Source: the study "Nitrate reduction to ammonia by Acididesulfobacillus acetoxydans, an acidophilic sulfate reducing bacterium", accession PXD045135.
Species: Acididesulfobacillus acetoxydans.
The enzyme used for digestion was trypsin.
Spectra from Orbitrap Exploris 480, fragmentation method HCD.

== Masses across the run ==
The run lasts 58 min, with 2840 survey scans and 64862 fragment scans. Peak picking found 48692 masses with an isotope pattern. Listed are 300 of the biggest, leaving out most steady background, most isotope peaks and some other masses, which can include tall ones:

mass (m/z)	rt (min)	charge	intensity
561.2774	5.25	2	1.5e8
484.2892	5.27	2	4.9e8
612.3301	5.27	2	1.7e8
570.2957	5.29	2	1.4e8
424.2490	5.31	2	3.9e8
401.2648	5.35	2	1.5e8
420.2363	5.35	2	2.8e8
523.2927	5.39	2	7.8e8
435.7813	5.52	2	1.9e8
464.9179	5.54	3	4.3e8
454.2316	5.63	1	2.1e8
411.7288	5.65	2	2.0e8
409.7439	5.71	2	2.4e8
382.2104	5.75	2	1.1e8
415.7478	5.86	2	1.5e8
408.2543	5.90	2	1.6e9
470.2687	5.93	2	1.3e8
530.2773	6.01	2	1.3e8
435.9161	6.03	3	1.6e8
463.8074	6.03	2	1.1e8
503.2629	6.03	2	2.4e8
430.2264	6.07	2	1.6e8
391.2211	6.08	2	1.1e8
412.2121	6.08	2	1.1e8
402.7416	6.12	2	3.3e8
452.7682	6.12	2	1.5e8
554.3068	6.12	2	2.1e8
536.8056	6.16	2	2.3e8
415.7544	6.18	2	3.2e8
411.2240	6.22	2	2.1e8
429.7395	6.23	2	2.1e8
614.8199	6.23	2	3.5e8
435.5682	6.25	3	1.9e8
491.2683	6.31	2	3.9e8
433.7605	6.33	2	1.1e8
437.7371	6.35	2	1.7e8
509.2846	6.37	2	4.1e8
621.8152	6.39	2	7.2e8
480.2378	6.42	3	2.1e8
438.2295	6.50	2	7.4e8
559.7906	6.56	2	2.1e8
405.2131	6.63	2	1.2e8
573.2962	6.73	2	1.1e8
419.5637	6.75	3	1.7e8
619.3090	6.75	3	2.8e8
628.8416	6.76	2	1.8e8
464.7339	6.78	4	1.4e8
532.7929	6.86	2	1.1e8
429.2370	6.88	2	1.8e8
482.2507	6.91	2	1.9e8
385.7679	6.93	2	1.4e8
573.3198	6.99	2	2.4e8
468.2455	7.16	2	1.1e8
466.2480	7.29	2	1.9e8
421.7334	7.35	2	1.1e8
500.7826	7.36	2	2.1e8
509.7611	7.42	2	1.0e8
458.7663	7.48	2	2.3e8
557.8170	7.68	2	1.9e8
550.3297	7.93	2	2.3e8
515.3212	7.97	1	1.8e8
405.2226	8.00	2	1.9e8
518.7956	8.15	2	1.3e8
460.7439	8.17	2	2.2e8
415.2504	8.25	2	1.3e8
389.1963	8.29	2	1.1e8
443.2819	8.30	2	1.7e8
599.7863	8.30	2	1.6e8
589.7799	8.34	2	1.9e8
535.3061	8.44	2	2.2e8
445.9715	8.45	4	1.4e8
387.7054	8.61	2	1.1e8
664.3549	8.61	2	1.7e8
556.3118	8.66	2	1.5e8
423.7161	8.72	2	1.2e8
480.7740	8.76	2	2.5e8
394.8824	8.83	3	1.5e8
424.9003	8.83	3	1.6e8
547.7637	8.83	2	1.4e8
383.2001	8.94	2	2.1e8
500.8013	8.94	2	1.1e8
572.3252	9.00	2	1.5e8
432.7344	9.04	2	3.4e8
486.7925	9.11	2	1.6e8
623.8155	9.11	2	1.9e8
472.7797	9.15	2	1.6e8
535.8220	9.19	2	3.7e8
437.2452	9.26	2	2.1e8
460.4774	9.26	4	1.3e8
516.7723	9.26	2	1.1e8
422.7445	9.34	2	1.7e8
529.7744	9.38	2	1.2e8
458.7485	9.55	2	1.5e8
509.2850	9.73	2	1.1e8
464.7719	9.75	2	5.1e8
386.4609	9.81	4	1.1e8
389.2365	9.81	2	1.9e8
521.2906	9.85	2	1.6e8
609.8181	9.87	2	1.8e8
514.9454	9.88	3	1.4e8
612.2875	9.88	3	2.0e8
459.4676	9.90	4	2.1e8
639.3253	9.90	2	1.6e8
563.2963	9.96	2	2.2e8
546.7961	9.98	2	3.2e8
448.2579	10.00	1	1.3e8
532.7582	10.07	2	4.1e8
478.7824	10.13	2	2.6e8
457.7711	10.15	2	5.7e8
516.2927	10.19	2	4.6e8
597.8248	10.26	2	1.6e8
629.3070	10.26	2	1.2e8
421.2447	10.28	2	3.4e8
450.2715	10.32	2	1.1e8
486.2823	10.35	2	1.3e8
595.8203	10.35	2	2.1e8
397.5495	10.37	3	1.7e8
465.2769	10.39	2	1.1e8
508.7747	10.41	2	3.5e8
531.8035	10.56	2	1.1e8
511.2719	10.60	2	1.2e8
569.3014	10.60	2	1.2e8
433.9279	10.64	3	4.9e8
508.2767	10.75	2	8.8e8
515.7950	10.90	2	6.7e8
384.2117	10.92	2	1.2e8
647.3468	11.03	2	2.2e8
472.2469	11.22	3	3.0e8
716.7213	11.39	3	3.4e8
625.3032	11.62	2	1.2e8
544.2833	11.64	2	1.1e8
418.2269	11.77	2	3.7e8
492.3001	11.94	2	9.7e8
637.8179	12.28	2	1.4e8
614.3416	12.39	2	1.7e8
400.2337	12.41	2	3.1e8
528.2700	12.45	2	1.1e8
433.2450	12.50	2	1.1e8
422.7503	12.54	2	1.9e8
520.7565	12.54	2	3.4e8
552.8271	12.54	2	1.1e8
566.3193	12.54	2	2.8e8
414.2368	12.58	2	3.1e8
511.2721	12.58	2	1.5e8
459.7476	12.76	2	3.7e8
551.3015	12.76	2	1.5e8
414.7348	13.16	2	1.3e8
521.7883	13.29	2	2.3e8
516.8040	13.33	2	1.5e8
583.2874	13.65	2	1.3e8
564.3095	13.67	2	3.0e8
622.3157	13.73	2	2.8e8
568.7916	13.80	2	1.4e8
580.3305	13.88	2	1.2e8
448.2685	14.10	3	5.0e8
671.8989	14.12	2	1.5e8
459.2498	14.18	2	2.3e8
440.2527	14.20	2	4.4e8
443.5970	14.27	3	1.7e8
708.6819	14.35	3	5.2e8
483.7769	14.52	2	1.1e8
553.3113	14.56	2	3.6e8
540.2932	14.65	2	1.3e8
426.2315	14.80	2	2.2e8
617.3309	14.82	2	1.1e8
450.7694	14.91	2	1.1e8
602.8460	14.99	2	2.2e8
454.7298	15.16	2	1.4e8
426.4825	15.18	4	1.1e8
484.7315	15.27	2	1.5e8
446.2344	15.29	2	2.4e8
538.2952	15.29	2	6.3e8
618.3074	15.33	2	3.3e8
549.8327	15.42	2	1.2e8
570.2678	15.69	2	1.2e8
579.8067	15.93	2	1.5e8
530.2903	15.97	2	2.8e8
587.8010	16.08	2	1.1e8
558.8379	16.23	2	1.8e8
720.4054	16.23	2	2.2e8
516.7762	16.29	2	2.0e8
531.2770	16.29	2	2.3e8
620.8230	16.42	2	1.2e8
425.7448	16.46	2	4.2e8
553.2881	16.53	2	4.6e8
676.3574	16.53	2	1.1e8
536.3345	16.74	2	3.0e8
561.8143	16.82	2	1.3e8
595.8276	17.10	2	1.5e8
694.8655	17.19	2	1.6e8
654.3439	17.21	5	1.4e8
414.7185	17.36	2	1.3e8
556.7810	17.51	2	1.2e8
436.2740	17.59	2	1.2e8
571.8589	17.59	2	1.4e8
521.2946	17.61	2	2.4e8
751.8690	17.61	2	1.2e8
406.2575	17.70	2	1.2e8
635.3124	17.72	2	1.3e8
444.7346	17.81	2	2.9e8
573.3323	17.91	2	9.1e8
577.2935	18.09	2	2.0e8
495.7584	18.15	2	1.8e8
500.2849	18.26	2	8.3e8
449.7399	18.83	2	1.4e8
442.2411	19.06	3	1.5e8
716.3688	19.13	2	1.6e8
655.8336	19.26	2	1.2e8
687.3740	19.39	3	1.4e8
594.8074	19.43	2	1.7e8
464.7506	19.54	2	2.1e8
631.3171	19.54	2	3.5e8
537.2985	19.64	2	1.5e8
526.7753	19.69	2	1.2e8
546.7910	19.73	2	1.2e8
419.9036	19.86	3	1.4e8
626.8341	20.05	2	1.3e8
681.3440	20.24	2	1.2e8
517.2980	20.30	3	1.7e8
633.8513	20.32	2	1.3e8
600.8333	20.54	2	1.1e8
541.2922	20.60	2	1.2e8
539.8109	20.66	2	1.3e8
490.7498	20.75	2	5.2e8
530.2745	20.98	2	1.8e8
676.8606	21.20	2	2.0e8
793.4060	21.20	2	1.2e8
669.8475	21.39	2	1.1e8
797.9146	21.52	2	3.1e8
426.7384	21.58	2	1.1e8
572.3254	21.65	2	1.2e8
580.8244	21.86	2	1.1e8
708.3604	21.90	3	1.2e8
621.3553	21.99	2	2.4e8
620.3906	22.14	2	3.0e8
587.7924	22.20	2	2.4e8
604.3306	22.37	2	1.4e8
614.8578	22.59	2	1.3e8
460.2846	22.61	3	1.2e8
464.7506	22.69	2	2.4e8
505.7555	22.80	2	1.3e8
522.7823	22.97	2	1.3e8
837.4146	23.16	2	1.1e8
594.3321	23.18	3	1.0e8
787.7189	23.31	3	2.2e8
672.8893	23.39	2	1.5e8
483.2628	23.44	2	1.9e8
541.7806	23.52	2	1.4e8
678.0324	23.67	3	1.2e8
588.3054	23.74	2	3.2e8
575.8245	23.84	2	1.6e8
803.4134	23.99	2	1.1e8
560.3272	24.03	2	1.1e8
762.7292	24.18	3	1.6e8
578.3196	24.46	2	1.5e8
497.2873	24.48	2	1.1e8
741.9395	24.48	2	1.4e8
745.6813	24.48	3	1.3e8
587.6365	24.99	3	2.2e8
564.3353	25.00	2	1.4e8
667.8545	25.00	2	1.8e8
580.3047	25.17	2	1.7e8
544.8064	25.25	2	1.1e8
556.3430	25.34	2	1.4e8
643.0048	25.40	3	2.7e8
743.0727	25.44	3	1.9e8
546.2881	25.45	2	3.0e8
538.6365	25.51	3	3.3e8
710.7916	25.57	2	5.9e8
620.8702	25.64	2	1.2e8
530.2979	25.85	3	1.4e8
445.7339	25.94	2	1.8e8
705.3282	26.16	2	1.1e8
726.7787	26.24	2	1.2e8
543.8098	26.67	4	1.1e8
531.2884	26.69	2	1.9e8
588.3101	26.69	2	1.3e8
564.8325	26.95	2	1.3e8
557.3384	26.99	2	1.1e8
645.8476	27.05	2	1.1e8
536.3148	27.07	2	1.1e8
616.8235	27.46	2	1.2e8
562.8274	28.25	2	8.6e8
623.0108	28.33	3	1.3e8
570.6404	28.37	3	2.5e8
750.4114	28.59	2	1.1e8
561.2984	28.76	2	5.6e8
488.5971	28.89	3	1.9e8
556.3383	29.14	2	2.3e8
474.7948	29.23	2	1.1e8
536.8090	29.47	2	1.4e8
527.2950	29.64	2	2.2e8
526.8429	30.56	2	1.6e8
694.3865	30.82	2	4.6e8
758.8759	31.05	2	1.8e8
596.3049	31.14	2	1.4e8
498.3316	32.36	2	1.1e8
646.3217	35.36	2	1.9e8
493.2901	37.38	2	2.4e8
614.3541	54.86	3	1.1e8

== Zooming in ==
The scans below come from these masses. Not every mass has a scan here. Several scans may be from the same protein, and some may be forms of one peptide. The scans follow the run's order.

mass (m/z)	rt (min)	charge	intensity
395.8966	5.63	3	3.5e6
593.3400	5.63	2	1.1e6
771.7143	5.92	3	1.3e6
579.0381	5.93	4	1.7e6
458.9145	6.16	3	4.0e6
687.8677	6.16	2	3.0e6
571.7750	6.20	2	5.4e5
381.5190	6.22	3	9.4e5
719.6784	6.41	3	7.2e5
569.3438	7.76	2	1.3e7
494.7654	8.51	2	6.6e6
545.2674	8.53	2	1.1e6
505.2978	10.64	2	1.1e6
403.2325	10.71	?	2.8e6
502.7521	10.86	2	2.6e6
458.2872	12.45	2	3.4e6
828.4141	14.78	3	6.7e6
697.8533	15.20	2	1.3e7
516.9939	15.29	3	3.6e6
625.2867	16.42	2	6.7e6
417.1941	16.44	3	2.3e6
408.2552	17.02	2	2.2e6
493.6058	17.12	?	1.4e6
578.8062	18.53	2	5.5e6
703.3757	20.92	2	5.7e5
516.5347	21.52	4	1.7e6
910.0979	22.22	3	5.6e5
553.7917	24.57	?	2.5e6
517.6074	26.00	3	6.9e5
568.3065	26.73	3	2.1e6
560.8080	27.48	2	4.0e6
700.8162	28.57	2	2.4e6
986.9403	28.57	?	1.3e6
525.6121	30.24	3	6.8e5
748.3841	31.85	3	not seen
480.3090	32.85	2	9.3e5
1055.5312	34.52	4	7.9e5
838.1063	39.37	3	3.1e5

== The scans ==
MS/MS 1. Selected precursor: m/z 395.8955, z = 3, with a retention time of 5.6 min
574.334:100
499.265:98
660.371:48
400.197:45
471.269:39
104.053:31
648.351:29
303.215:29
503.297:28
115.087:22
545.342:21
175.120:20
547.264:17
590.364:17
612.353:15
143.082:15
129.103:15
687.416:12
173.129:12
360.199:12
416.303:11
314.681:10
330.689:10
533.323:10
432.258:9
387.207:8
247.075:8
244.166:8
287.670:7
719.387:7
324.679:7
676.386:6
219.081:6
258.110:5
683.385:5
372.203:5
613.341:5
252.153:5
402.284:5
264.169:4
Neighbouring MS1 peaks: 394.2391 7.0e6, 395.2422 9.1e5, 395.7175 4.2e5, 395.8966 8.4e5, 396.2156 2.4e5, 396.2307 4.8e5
Best hit: RENVIAAEKR (0.99)
Source protein: HTH ArsR-type DNA-binding domain protein (DEACI_2871, A0A8S0W425)
Peaks accounted for:
115.087: internal AA-CO
143.082: internal AA
175.120: y1
252.153: y4++
287.670: y5++
303.215: y2
372.203: a3
400.197: b3
432.258: y3
471.269: a4
499.265: b4
503.297: y4
574.334: y5
612.353: b5
683.385: b6
687.416: y6

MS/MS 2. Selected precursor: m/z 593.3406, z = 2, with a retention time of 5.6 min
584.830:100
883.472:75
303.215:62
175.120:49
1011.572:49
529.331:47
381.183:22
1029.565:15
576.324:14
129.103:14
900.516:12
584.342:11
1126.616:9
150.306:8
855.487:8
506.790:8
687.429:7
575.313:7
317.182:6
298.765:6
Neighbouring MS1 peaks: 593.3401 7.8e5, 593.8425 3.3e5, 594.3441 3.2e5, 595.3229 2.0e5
Best hit: RENVIAAEKR (0.90)
Source protein: HTH ArsR-type DNA-binding domain protein (DEACI_2871, A0A8S0W425)
Peaks accounted for:
175.120: y1
303.215: y2
584.342: precursor-H2O++
584.830: precursor-NH3++
883.472: b8
900.516: y8
1011.572: b9
1029.565: y9

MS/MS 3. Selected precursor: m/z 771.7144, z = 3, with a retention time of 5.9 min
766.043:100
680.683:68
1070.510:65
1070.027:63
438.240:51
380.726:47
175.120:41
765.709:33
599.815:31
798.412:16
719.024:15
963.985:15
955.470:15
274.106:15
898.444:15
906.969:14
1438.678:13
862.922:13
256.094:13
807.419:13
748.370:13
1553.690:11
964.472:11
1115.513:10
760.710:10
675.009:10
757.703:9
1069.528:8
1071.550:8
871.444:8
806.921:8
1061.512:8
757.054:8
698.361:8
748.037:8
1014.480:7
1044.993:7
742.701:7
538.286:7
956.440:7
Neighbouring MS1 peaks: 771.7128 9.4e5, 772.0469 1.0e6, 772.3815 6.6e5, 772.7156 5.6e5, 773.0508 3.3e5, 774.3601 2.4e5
Best hit: ASDLNAENSGRPPEDRETAKR (0.90)
Source protein: Peptide chain release factor 3 (prfC, A0A8S0Y386)
Peaks accounted for:
175.120: y1
256.094: b3-H2O
274.106: b3
380.726: y6++
438.240: y7++
599.815: y10++
680.683: y18+++
719.024: y19+++
748.037: y20+++
748.370: y20+++ M+1
765.709: precursor-H2O+++
766.043: precursor-NH3+++
798.412: y14-NH3++
806.921: y14++
807.419: y14++ M+1
862.922: y15-NH3++
871.444: y15++
898.444: y16-NH3++
906.969: y16++
955.470: y17-NH3++
963.985: y17++
1061.512: b20-NH3++
1069.528: y19-NH3++
1070.027: b20++
1115.513: b11
1438.678: b14
1553.690: b15

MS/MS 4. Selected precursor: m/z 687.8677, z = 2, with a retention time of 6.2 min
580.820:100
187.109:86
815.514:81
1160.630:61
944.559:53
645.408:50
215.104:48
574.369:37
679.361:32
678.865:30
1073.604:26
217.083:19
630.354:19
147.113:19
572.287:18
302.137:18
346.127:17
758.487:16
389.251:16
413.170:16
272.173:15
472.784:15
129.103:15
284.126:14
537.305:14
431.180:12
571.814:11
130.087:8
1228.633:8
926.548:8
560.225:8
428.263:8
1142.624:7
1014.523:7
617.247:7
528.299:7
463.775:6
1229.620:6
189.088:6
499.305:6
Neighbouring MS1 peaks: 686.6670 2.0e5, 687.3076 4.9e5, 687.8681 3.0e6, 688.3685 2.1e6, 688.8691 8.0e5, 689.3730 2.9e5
Best hit: DVSEEGLAGKGGKK (0.99)
Source protein: CRISPR associated protein Cas6 (DEACI_0128, A0A8S0W543)
Peaks accounted for:
129.103: y1-H2O
130.087: y1-NH3
147.113: y1
187.109: a2
189.088: internal SE-CO
215.104: b2
217.083: internal SE
284.126: b3-H2O
302.137: b3
346.127: internal SEE
389.251: y4
413.170: b4-H2O
431.180: b4
463.775: y10-H2O++
472.784: y10++
528.299: y11-H2O++
537.305: y11++
560.225: b5
571.814: y12-H2O++
574.369: y6
580.820: y12++
617.247: b6
630.354: y13++
645.408: y7
678.865: precursor-H2O++
679.361: precursor-NH3++
758.487: y8
815.514: y9
926.548: y10-H2O
944.559: y10
1073.604: y11
1142.624: y12-H2O
1160.630: y12
1228.633: b13

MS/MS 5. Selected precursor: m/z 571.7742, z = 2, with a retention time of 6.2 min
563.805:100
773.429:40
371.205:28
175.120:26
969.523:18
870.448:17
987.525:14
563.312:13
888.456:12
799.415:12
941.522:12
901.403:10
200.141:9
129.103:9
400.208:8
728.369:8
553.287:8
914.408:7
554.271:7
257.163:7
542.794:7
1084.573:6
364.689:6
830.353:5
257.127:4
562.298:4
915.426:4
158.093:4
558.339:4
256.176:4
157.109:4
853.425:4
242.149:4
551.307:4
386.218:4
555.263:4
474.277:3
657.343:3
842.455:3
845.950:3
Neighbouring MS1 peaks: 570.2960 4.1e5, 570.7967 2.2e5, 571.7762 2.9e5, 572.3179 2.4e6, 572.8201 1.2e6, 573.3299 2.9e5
Best hit: IQANMDASHR (0.90)
Source protein: Peptide chain release factor 3 (prfC, A0A8S0Y386)
Peaks accounted for:
157.109: y1-H2O
158.093: y1-NH3
175.120: y1
242.149: b2
830.353: y7
901.403: y8

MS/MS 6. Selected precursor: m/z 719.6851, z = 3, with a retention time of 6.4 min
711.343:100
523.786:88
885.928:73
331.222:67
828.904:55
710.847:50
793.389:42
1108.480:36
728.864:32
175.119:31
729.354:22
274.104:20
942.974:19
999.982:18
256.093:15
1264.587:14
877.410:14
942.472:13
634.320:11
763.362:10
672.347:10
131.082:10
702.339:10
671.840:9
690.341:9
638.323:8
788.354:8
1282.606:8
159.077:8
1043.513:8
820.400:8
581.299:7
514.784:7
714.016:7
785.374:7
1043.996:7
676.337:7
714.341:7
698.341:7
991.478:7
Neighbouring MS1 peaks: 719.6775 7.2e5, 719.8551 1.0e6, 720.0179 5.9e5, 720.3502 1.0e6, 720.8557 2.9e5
Against scan 3, the neutral mass is about 156.09 Da lighter. The peaks in common include scan 3's b3. Moved by the same mass, divided by the ion's charge: that scan's y14++ to 728.864 (y13++ here), y15++ to 793.389 (y14++ here), y17++ to 885.928 (y16++ here).
Best hit: ASDLNAENSGRPPEDRETAK (0.90)
Source protein: Peptide chain release factor 3 (prfC, A0A8S0Y386)
Peaks accounted for:
131.082: a2
159.077: b2
256.093: b3-H2O
274.104: b3
671.840: y12++
672.347: y12++ M+1
702.339: y6-NH3
714.016: precursor-NH3+++
728.864: y13++
793.389: y14++
820.400: y15-NH3++
828.904: y15++
877.410: y16-NH3++
885.928: y16++
942.472: y17++
942.974: y17++ M+1
991.478: y18-NH3++
999.982: y18++
1043.513: y19++
Probable second peptide in the scan: YNDKLEETDRR, charge 2, m/z 719.85; its peaks: y1 175.119, y2 331.222, b5 634.320, y5 676.337, b6 763.362, b9 1108.480, b10 1264.587

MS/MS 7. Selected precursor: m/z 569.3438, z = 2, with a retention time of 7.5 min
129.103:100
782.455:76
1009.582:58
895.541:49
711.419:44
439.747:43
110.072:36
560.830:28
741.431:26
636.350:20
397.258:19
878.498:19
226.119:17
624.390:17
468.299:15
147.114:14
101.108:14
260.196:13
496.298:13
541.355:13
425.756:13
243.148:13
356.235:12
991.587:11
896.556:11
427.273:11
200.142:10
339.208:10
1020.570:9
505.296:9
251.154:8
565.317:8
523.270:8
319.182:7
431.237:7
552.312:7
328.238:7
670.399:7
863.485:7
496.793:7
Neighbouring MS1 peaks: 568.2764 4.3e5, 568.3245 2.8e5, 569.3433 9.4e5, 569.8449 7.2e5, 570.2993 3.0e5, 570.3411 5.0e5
Best hit: KNIASGVAHIK (0.99)
Source protein: Small ribosomal subunit protein uS11 (rpsK, A0A8S0XAN7)
Peaks accounted for:
101.108: a1
110.072: imm(H)
129.103: y1-H2O
147.114: y1
226.119: b2-NH3
243.148: b2
251.154: internal HI
260.196: y2
328.238: a3
339.208: b3-NH3
356.235: b3
397.258: y3
427.273: b4
431.237: b9-NH3++
439.747: b9++
468.299: y4
496.298: b10++
496.793: y10-NH3++
505.296: y10++
560.830: precursor-NH3++
624.390: y6
670.399: b7
711.419: y7
741.431: b8
782.455: y8
878.498: b9
895.541: y9
991.587: b10
1009.582: y10

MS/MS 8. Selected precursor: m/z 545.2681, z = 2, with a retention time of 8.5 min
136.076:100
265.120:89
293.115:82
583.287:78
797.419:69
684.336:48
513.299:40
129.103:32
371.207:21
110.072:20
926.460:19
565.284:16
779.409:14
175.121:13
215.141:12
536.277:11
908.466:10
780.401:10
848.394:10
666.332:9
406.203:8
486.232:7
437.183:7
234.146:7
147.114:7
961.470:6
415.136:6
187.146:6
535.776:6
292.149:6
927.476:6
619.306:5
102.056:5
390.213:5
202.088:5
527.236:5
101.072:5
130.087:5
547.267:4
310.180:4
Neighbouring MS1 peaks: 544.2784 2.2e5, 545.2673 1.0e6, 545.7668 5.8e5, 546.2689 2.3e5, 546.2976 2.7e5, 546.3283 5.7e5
Best hit: YELTPDHSK (0.99)
Source protein: CRISPR associated protein Cas6 (DEACI_0128, A0A8S0W543)
Peaks accounted for:
102.056: imm(E)
110.072: imm(H)
129.103: y1-H2O
130.087: y1-NH3
136.076: imm(Y)
147.114: y1
187.146: internal LT-CO
215.141: internal LT
234.146: y2
265.120: a2
292.149: y5++
293.115: b2
371.207: y3
390.213: y7-H2O++
406.203: b3
437.183: internal PDHS
486.232: y4
565.284: y5-H2O
583.287: y5
666.332: y6-H2O
684.336: y6
779.409: y7-H2O
780.401: y7-NH3
797.419: y7
908.466: y8-H2O
926.460: y8

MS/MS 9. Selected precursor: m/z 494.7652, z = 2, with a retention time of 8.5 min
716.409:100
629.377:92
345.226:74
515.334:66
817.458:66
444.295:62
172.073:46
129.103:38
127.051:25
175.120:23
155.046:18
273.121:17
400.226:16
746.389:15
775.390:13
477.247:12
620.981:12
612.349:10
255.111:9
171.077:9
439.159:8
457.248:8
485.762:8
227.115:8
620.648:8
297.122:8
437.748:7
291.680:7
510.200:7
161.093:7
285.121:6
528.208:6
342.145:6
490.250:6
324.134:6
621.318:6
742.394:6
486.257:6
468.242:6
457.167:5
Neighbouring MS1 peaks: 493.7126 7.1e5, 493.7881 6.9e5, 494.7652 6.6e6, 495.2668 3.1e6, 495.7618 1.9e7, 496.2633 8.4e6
Best hit: GNTSNAVGLR (0.99)
Source protein: CRISPR associated protein Cas6 (DEACI_0128, A0A8S0W543)
Peaks accounted for:
155.046: b2-NH3
172.073: b2
175.120: y1
255.111: b3-H2O
273.121: b3
342.145: b4-H2O
345.226: y3
400.226: y8-H2O++
444.295: y4
457.167: b5-NH3
457.248: y9-H2O++
485.762: precursor-H2O++
515.334: y5
528.208: b6-NH3
612.349: y6-NH3
629.377: y6
716.409: y7
817.458: y8

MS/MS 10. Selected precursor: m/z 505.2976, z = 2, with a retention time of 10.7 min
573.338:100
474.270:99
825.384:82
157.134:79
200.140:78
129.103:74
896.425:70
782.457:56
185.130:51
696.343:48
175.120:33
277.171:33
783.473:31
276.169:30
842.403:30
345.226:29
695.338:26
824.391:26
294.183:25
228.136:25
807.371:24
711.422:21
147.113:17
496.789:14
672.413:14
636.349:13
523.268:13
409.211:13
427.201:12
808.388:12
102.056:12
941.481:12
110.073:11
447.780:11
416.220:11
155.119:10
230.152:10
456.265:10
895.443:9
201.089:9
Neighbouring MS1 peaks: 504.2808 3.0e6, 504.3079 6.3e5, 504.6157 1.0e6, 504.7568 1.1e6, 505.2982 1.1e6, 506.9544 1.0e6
Against scan 7, the neutral mass is about 128.09 Da lighter. The peaks in common include that scan's y1, y7 and y8. Moved by the same mass: that scan's b3 to 228.136 (b2 here).
Best hit: NIASGVAHIK (0.90)
Source protein: Small ribosomal subunit protein uS11 (rpsK, A0A8S0XAN7)
Peaks accounted for:
110.073: imm(H)
129.103: y1-H2O
147.113: y1
200.140: a2
228.136: b2
496.789: precursor-NH3++
711.422: y7
782.457: y8
Probable second peptide in the scan: TKGEPGTGNVVEAVR, charge 3, m/z 505.27; its peaks: y1 175.120, b2 230.152, y3 345.226, y4 474.270, y5 573.338, b9 842.403

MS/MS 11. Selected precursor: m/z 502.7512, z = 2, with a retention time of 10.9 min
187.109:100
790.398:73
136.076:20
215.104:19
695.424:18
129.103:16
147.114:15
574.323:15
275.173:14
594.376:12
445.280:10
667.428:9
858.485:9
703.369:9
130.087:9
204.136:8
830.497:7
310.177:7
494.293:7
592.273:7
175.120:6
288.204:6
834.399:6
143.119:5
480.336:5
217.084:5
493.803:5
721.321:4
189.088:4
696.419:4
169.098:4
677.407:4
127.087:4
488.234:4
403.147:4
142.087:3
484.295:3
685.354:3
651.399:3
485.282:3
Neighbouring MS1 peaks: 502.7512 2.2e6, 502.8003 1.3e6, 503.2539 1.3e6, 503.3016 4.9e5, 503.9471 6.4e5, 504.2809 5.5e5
Against scan 4, this peptide measures about 370.23 Da lighter. Recurring here: that scan's b2 and y1. Moved by the same mass: scan 4's y6 to 204.136 (y2 here), y7 to 275.173 (y3 here), y9 to 445.280 (y5 here), y10 to 574.323 (y6 here), y11 to 703.369 (y7 here).
Best hit: DVSEEGLAGK (0.99)
Source protein: CRISPR associated protein Cas6 (DEACI_0128, A0A8S0W543)
Peaks accounted for:
129.103: y1-H2O
130.087: y1-NH3
147.114: y1
187.109: a2
189.088: internal SE-CO
204.136: y2
215.104: b2
217.084: internal SE
275.173: y3
403.147: internal SEEG
445.280: y5
574.323: y6
685.354: y7-H2O
703.369: y7
790.398: y8

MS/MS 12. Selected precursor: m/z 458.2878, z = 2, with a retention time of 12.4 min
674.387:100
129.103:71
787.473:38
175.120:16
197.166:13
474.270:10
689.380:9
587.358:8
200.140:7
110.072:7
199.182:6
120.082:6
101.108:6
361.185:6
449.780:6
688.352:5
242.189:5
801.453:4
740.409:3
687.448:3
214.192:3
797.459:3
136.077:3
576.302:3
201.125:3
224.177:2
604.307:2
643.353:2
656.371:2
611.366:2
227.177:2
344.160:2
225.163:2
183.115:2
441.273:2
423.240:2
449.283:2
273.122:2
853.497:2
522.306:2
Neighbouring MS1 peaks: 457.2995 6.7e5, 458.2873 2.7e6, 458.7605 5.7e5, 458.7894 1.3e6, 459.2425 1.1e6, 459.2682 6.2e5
Best hit: KISLIADR (0.99)
Source protein: Uridine kinase (DEACI_1401, A0A8S0VWP1)
Peaks accounted for:
101.108: a1
175.120: y1
183.115: internal IS-H2O
199.182: internal LI-CO
201.125: internal IS
214.192: a2
224.177: b2-H2O
225.163: b2-NH3
227.177: internal LI
242.189: b2
273.122: y2-NH3
344.160: y3-NH3
361.185: y3
449.283: precursor-H2O++
474.270: y4
587.358: y5
656.371: y6-H2O
674.387: y6
787.473: y7
Probable second peptide in the scan: HTLAVLEGRPGPK, charge 3, m/z 458.94; its peaks: b4 423.240, b5 522.306, y6 611.366, y7 740.409, y8 853.497

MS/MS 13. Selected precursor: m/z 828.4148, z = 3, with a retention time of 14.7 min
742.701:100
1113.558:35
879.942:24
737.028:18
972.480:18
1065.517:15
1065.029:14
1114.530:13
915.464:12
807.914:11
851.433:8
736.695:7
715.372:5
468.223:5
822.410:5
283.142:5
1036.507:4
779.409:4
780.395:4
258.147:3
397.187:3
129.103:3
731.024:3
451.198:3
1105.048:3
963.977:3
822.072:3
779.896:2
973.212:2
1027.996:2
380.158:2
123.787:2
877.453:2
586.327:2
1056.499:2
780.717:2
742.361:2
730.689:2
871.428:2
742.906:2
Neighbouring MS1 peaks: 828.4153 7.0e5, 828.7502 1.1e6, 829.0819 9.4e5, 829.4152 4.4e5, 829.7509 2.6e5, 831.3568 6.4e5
Best hit: SGIPGQNAGSGQGSGGPGFTGRAPVNR (0.90)
Source protein: Af2391 predicted (DEACI_1023, A0A8S0X3Y9)
Peaks accounted for:
258.147: b3
283.142: internal PGQ
397.187: internal PGQN
468.223: internal PGQNA
586.327: y11++
715.372: y15++
742.701: y24+++
779.409: y16++
780.395: y25+++
807.914: y17++
822.410: precursor-H2O+++
851.433: y18++
871.428: y19-NH3++
879.942: y19++
915.464: y20++
963.977: y21-NH3++
972.480: y21++
1027.996: y22-NH3++
1036.507: y22++
1056.499: y23-NH3++
1065.029: y23++
1105.048: y24-NH3++
1113.558: y24++

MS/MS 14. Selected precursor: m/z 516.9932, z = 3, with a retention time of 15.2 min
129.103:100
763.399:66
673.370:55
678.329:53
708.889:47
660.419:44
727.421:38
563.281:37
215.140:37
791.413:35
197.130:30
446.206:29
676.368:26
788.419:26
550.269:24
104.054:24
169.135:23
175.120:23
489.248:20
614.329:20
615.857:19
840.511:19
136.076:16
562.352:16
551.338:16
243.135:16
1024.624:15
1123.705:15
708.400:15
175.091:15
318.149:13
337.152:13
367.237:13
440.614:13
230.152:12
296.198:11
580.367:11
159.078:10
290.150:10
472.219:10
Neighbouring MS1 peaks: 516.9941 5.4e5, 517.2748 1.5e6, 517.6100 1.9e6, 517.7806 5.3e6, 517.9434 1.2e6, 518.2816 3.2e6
Best hit: no peptide assigned

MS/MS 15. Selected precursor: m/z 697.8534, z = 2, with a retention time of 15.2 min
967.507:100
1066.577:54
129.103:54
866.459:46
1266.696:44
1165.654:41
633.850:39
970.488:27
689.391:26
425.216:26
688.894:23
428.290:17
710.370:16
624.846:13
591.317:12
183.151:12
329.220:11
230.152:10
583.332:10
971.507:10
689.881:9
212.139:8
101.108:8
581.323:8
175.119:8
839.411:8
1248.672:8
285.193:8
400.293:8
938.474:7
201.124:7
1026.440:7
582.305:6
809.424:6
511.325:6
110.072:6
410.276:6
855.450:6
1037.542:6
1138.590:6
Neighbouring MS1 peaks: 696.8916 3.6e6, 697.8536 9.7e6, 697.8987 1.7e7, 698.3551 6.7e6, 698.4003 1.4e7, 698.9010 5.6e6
Best hit: VIRDELEDSYR (0.90)
Source protein: HTH ArsR-type DNA-binding domain protein (DEACI_2871, A0A8S0W425)
Peaks accounted for:
175.119: y1
425.216: y3
855.450: b7
970.488: b8
1026.440: y8
Probable second peptide in the scan: KTVVTGVEMFRK, charge 2, m/z 697.90; its peaks: b2 230.152, b3 329.220, b4 428.290, y4 581.323, y5 710.370, y7 866.459, y8 967.507, y9 1066.577, b11 1248.672, y11 1266.696

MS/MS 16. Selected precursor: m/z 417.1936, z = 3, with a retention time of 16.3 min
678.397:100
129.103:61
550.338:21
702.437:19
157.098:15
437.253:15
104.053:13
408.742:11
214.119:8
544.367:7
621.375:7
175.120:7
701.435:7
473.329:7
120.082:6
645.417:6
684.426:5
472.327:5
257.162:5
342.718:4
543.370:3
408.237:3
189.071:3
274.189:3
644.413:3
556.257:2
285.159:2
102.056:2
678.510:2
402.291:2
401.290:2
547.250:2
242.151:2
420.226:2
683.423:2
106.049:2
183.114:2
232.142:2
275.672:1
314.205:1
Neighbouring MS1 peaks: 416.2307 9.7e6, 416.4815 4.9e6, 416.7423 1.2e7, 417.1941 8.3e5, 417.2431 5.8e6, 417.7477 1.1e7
Best hit: VHDFGFEGEGR (0.90)
Source protein: CRISPR associated protein Cas6 (DEACI_0128, A0A8S0W543)
Peaks accounted for:
102.056: imm(E)
120.082: imm(F)
175.120: y1
232.142: y2
547.250: y5
556.257: b5
Probable second peptide in the scan: GVGALYVR, charge 2, m/z 417.75; its peaks: b2 157.098, b3 214.119, y2 274.189, y3 437.253, y4 550.338, y5 621.375, y6 678.397

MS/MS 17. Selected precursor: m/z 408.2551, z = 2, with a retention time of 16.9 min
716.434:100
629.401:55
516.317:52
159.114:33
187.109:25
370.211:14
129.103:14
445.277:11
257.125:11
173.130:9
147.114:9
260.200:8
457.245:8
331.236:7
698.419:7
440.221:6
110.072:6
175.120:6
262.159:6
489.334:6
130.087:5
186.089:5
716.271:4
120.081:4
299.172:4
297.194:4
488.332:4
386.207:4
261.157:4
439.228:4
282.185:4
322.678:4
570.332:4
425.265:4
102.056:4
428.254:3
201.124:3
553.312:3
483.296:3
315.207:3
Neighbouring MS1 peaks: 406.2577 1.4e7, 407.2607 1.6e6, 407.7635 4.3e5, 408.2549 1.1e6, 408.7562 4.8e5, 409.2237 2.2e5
Best hit: VSIANALK (0.99)
Source protein: Peptide chain release factor 3 (prfC, A0A8S0Y386)
Peaks accounted for:
129.103: y1-H2O
130.087: y1-NH3
147.114: y1
159.114: a2
173.130: internal SI-CO
186.089: internal AN
187.109: b2
201.124: internal SI
257.125: internal ANA
260.200: y2
282.185: b3-H2O
299.172: internal IAN
315.207: y6++
331.236: y3
370.211: internal IANA
386.207: internal SIAN
428.254: y4-NH3
445.277: y4
516.317: y5
629.401: y6
698.419: y7-H2O
716.434: y7

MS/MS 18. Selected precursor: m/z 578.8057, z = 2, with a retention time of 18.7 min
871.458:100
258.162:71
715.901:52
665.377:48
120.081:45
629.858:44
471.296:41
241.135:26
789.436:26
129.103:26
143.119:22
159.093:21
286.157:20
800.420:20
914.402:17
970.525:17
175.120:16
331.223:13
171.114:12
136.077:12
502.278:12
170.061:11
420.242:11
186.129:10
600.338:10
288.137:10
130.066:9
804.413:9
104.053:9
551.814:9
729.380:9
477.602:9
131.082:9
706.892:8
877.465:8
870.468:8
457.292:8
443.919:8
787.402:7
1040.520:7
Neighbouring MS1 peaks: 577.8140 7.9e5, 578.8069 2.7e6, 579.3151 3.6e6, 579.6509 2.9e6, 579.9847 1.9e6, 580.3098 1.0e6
Best hit: WVAAEEPNLK (0.99)
Source protein: Peptide chain release factor 3 (prfC, A0A8S0Y386)
Peaks accounted for:
129.103: y1-H2O
159.093: imm(W)
258.162: a2
286.157: b2
471.296: y4
600.338: y5
729.380: y6
800.420: y7
871.458: y8
970.525: y9

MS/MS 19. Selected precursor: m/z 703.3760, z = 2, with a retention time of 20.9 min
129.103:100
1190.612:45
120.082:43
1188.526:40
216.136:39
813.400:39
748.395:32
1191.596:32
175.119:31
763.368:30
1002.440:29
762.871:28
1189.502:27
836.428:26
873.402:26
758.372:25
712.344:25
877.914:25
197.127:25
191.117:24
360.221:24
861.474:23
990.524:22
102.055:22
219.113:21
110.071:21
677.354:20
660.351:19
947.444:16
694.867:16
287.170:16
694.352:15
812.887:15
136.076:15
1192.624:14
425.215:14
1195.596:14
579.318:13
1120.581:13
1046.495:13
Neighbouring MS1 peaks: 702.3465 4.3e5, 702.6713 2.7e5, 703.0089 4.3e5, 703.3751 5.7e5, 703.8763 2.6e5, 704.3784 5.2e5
Best hit: SKAEELASMVNVK (0.99)
Source protein: ABC transporter (DEACI_1978, A0A8S0WFS6)
Peaks accounted for:
102.055: imm(E)
129.103: y1-H2O
216.136: b2
287.170: b3
360.221: y3
677.354: y6
694.352: precursor-H2O++
694.867: precursor-NH3++
712.344: b7-NH3
748.395: y7
861.474: y8
947.444: b9
990.524: y9
1046.495: b10
1190.612: y11

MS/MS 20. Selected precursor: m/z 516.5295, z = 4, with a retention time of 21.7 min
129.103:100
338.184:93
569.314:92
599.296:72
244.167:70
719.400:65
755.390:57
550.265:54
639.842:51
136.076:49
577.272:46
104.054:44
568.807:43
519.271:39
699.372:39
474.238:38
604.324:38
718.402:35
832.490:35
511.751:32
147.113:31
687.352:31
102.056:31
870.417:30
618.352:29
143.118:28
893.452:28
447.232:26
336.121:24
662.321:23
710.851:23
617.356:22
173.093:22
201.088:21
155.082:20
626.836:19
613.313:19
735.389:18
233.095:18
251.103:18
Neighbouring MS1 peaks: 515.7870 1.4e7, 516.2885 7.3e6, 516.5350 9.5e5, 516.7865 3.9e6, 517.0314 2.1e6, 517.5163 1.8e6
Best hit: KAAGLEELNPSVWHKEVR (0.60) or none of these (0.40)
Source protein: CRISPR associated protein Cas6 (DEACI_0128, A0A8S0W543), if the peptide is right
Peaks accounted for:
102.056: imm(E)
569.314: y9++
699.372: b7

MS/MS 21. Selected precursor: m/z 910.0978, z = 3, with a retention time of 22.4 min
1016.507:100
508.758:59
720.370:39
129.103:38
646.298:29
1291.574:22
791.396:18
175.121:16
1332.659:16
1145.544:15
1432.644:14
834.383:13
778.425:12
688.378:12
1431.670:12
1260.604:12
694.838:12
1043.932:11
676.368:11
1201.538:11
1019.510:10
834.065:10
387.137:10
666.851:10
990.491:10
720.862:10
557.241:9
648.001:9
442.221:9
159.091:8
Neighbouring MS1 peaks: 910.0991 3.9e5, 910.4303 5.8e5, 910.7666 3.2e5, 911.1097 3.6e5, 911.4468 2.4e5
Best hit: VEKPNVMQGWQGNDEPQDSETAIR (0.60) or none of these (0.40)
Source protein: CRISPR associated protein Cas6 (DEACI_0128, A0A8S0W543), if the peptide is right
Peaks accounted for:
159.091: imm(W)
175.121: y1
508.758: y9++
676.368: y6
791.396: y7
834.065: y22+++
1016.507: y9
1145.544: y10

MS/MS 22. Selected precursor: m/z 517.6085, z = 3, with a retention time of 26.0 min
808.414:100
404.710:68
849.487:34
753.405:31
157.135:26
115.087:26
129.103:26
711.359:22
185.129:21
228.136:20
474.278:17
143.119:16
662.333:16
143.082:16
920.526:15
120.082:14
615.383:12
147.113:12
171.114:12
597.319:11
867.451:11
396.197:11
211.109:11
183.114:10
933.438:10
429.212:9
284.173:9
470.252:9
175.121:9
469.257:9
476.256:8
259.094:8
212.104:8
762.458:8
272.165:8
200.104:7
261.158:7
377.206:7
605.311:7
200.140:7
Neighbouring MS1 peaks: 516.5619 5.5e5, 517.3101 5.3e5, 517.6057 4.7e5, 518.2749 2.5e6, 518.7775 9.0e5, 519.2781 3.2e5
Best hit: AAGLEELNPSVWHK (0.99)
Source protein: CRISPR associated protein Cas6 (DEACI_0128, A0A8S0W543)
Peaks accounted for:
115.087: a2
129.103: y1-H2O
143.082: b2
147.113: y1
200.104: b3
284.173: y2
377.206: y6++
470.252: y3
753.405: y6
867.451: y7
Probable second peptide in the scan: LASFLQINK, charge 2, m/z 517.31; its peaks: b2 185.129, y2 261.158, y5 615.383, y6 762.458, y7 849.487, y8 920.526

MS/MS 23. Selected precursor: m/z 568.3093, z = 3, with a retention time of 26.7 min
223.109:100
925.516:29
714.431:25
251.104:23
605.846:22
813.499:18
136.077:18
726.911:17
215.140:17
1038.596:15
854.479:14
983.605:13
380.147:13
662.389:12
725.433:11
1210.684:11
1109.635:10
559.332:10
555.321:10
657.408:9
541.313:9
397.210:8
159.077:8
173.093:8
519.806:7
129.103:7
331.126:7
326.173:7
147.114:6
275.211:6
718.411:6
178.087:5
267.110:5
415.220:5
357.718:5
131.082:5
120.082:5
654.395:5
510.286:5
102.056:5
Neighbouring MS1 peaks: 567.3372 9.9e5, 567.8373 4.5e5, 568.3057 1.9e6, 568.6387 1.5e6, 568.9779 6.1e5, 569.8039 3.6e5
Best hit: SYEITALAEALHEKK (0.99)
Source protein: Uridine kinase (DEACI_1401, A0A8S0VWP1)
Peaks accounted for:
102.056: imm(E)
129.103: y1-H2O
136.077: imm(Y)
147.114: y1
173.093: internal TA
215.140: internal IT
223.109: a2
251.104: b2
267.110: internal HE
275.211: y2
380.147: b3
415.220: internal EITA
519.806: y9++
541.313: y4
555.321: y10++
605.846: y11++
654.395: y5
662.389: y12++
725.433: y6
726.911: y13++
854.479: y7
925.516: y8
1038.596: y9
1109.635: y10
1210.684: y11
Probable second peptide in the scan: TGGDIYIGIVGPVRTGK, charge 3, m/z 568.33; its peaks: b2 159.077, b4 331.126, y6 657.408, y7 714.431, y8 813.499, y10 983.605

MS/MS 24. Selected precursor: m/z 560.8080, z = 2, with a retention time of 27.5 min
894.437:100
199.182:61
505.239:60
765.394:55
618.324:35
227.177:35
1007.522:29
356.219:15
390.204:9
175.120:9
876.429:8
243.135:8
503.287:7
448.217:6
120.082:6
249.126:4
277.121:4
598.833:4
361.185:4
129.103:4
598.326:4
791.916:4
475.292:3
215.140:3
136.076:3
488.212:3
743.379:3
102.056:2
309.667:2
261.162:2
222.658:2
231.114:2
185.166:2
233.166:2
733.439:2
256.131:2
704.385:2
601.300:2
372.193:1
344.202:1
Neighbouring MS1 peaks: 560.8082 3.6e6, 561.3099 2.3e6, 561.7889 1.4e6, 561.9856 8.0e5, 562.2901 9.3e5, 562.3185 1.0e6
Best hit: ILEFLGSGER (0.99)
Source protein: HTH ArsR-type DNA-binding domain protein (DEACI_2871, A0A8S0W425)
Peaks accounted for:
102.056: imm(E)
120.082: imm(F)
175.120: y1
199.182: a2
215.140: internal LE-CO
227.177: b2
233.166: internal FL-CO
243.135: internal LE
249.126: internal EF-CO
261.162: internal FL
277.121: internal EF
309.667: y6++
356.219: b3
361.185: y3
372.193: internal LEF-H2O
390.204: internal LEF
448.217: y4
475.292: a4
488.212: y5-NH3
503.287: b4
505.239: y5
601.300: y6-NH3
618.324: y6
765.394: y7
876.429: y8-H2O
894.437: y8
1007.522: y9

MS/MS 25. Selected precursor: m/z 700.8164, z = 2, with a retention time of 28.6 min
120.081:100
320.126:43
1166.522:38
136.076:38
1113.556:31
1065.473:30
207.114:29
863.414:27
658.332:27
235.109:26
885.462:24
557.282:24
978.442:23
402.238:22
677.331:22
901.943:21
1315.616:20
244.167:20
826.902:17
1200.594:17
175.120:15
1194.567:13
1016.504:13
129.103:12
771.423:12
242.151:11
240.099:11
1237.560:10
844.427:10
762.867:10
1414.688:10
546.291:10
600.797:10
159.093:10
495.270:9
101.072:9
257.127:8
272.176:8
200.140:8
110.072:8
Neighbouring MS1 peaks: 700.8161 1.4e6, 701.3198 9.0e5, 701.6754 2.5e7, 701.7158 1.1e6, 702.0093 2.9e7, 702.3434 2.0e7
Best hit: YATSDWMELER (0.99)
Source protein: Peptide chain release factor 3 (prfC, A0A8S0Y386)
Peaks accounted for:
136.076: imm(Y)
159.093: imm(W)
175.120: y1
207.114: a2
235.109: b2
546.291: y4
677.331: y5
863.414: y6
978.442: y7
1065.473: y8
1166.522: y9
1237.560: y10
Probable second peptide in the scan: DGFIQQVDSPMNLYNHPK, charge 3, m/z 701.68; its peaks: y2 244.167, b3 320.126, y4 495.270, y5 658.332, y6 771.423, y7 885.462, y8 1016.504, y9 1113.556, y10 1200.594, y11 1315.616, y12 1414.688

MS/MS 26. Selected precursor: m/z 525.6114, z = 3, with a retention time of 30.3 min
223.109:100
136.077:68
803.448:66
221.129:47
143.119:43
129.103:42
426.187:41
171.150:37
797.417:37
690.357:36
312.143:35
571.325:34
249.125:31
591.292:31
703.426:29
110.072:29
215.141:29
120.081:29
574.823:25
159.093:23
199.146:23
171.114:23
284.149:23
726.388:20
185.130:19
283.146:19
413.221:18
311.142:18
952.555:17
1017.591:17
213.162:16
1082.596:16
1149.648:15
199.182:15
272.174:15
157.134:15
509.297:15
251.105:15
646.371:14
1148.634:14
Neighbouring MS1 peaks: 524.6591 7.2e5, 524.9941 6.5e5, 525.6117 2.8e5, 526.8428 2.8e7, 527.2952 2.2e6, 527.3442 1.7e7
Relative to scan 23, the neutral mass is about 128.09 Da lighter. Shared peaks include that scan's b2. Moved by the same mass: that scan's y4 to 413.221 (y3 here), y7 to 726.388 (y6 here), y8 to 797.417 (y7 here), y11 to 1082.596 (y10 here).
Best hit: SYEITALAEALHEK (0.90)
Source protein: Uridine kinase (DEACI_1401, A0A8S0VWP1)
Peaks accounted for:
110.072: imm(H)
129.103: y1-H2O
136.077: imm(Y)
223.109: a2
251.105: b2
413.221: y3
726.388: y6
797.417: y7
1082.596: y10

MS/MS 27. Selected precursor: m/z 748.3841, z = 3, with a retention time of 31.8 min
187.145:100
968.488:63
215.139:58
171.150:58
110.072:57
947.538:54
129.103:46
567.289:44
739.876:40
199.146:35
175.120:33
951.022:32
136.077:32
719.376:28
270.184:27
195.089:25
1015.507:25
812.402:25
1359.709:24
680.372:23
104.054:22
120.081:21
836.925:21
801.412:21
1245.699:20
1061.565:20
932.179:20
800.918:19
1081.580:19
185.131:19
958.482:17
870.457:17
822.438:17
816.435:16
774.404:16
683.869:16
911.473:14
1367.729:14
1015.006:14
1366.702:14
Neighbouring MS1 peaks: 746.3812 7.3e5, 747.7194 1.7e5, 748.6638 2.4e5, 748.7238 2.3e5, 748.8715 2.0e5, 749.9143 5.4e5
Best hit: TILDEAYAGDIIGVHDNGTLR (0.90)
Source protein: Peptide chain release factor 3 (prfC, A0A8S0Y386)
Peaks accounted for:
110.072: imm(H)
136.077: imm(Y)
175.120: y1
187.145: a2
215.139: b2
683.869: y13++
719.376: y14++
800.918: y15++
812.402: y7
911.473: y8
968.488: y9
1015.006: y19++
1015.507: y19++ M+1
1081.580: y10
1366.702: y13
Probable second peptide in the scan: VVALSGGYSRDEAAQKLALNPGLIASFSR, charge 4, m/z 748.41; its peaks: b2 199.146, b3 270.184, y5 567.289, y6 680.372, y9 947.538, y12 1245.699

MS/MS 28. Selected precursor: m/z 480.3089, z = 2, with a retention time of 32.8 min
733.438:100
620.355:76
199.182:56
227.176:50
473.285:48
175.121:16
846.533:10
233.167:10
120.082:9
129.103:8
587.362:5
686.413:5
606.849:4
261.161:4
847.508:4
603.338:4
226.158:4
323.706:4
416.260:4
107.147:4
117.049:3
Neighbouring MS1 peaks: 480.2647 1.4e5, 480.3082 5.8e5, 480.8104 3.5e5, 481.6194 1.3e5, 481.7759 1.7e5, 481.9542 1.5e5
Best hit: LLLFGGAIR (0.99)
Source protein: Peptide chain release factor 3 (prfC, A0A8S0Y386)
Peaks accounted for:
120.082: imm(F)
175.121: y1
199.182: a2
227.176: b2
233.167: internal LF-CO
261.161: internal LF
416.260: y4
473.285: y5
620.355: y6
733.438: y7

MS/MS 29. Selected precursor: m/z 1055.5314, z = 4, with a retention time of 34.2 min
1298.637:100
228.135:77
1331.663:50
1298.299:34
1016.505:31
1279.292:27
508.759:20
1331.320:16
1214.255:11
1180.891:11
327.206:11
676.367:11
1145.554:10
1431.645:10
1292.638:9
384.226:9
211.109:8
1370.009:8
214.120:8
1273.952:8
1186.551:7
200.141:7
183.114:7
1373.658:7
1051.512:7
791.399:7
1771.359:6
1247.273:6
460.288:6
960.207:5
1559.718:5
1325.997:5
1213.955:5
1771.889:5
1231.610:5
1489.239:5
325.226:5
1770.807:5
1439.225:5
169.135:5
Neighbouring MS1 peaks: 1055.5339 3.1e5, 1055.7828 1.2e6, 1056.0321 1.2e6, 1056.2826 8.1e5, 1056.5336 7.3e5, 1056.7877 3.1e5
Best hit: INVGPVVAEVEEVRVEKPNVMQGWQGNDEPQDSETAIR (0.90)
Source protein: CRISPR associated protein Cas6 (DEACI_0128, A0A8S0W543)
Peaks accounted for:
200.141: a2
211.109: b2-NH3
214.120: internal NV
228.135: b2
327.206: b3
384.226: b4
460.288: y4
508.759: y9++
676.367: y6
791.399: y7
1016.505: y9
1145.554: y10
1180.891: y31+++
1186.551: y21++
1279.292: y34+++
1298.299: y35+++
1298.637: y35+++ M+1
1331.320: y36+++
1331.663: y36+++ M+1
1431.645: y13
1559.718: y14
1770.807: y31++

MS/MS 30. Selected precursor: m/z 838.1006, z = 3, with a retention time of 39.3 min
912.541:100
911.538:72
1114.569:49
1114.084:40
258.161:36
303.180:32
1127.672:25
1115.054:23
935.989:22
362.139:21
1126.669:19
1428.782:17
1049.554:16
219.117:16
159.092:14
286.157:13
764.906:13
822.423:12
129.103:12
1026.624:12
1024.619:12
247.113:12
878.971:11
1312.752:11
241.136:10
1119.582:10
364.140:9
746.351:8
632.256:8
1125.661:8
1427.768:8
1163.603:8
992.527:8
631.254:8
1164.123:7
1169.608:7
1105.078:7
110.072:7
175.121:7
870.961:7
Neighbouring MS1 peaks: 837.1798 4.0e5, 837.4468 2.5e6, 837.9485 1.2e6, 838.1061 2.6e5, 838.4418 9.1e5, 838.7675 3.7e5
Best hit: WVENLNLDEVSDINRIIADQR (0.99)
Source protein: Uridine kinase (DEACI_1401, A0A8S0VWP1)
Peaks accounted for:
159.092: imm(W)
175.121: y1
258.161: a2
286.157: b2
303.180: y2
764.906: y13++
822.423: y14++
878.971: y15++
935.989: y16++
992.527: y17++
1049.554: y18++
1105.078: y19-H2O++
1114.084: y19++
1163.603: y20++
1169.608: b20++

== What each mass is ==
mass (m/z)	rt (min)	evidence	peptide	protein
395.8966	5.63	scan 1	RENVIAAEKR	HTH ArsR-type DNA-binding domain protein (A0A8S0W425)
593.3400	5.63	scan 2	RENVIAAEKR	HTH ArsR-type DNA-binding domain protein (A0A8S0W425)
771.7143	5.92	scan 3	ASDLNAENSGRPPEDRETAKR	prfC
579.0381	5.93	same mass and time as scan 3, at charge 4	ASDLNAENSGRPPEDRETAKR	prfC
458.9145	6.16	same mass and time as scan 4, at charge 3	DVSEEGLAGKGGKK	CRISPR associated protein Cas6 (A0A8S0W543)
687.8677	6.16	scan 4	DVSEEGLAGKGGKK	CRISPR associated protein Cas6 (A0A8S0W543)
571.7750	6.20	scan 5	IQANMDASHR	prfC
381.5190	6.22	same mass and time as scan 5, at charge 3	IQANMDASHR	prfC
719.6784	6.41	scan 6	ASDLNAENSGRPPEDRETAK	prfC
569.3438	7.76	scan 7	KNIASGVAHIK	rpsK
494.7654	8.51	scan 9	GNTSNAVGLR	CRISPR associated protein Cas6 (A0A8S0W543)
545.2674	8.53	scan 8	YELTPDHSK	CRISPR associated protein Cas6 (A0A8S0W543)
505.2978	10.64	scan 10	NIASGVAHIK	rpsK
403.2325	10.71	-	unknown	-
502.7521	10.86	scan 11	DVSEEGLAGK	CRISPR associated protein Cas6 (A0A8S0W543)
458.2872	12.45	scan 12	KISLIADR	Uridine kinase (A0A8S0VWP1)
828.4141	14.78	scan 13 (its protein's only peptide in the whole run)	SGIPGQNAGSGQGSGGPGFTGRAPVNR	Af2391 predicted (A0A8S0X3Y9) (rests on one peptide)
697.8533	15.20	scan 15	VIRDELEDSYR	HTH ArsR-type DNA-binding domain protein (A0A8S0W425)
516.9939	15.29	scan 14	unknown	-
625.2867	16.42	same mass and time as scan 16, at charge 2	VHDFGFEGEGR	CRISPR associated protein Cas6 (A0A8S0W543)
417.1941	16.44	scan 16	VHDFGFEGEGR	CRISPR associated protein Cas6 (A0A8S0W543)
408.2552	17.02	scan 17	VSIANALK	prfC
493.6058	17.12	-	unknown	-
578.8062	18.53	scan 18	WVAAEEPNLK	prfC
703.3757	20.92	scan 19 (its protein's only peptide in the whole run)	SKAEELASMVNVK	ABC transporter (A0A8S0WFS6) (rests on one peptide)
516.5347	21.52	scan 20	KAAGLEELNPSVWHKEVR (uncertain)	CRISPR associated protein Cas6 (A0A8S0W543), if the peptide is right
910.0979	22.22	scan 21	VEKPNVMQGWQGNDEPQDSETAIR (uncertain)	CRISPR associated protein Cas6 (A0A8S0W543), if the peptide is right
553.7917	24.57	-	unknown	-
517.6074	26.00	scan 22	AAGLEELNPSVWHK	CRISPR associated protein Cas6 (A0A8S0W543)
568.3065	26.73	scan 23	SYEITALAEALHEKK	Uridine kinase (A0A8S0VWP1)
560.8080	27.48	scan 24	ILEFLGSGER	HTH ArsR-type DNA-binding domain protein (A0A8S0W425)
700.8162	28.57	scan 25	YATSDWMELER	prfC
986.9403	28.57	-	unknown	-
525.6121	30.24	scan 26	SYEITALAEALHEK	Uridine kinase (A0A8S0VWP1)
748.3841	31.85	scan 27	TILDEAYAGDIIGVHDNGTLR	prfC
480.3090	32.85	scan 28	LLLFGGAIR	prfC
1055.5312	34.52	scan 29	INVGPVVAEVEEVRVEKPNVMQGWQGNDEPQDSETAIR	CRISPR associated protein Cas6 (A0A8S0W543)
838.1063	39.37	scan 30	WVENLNLDEVSDINRIIADQR	Uridine kinase (A0A8S0VWP1)

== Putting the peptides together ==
- Scans 1, 2, 15 and 24: 3 peptides of HTH ArsR-type DNA-binding domain protein (DEACI_2871, A0A8S0W425). These scans cover residues 26-35, 60-69 and 92-102 of its 108 residues.
- Scans 3, 5, 6, 17, 18, 25, 27 and 28: 8 peptides of Peptide chain release factor 3 (prfC, A0A8S0Y386). These scans cover residues 3-23, 54-62, 75-85, 324-333, 375-395, 422-429 and 496-505 of its 552 residues.
- Scans 4, 8, 9, 11, 16, 22 and 29: 7 peptides of CRISPR associated protein Cas6 (DEACI_0128, A0A8S0W543). These scans cover residues 39-49, 63-71, 103-140, 186-199 and 268-291 of its 351 residues. Scans 20 and 21 may belong here too.
- Scans 7 and 10: 2 peptides of Small ribosomal subunit protein uS11 (rpsK, A0A8S0XAN7). These scans cover residues 14-24 of its 129 residues.
- Scans 12, 23, 26 and 30: 4 peptides of Uridine kinase (DEACI_1401, A0A8S0VWP1). These scans cover residues 150-192 of its 465 residues.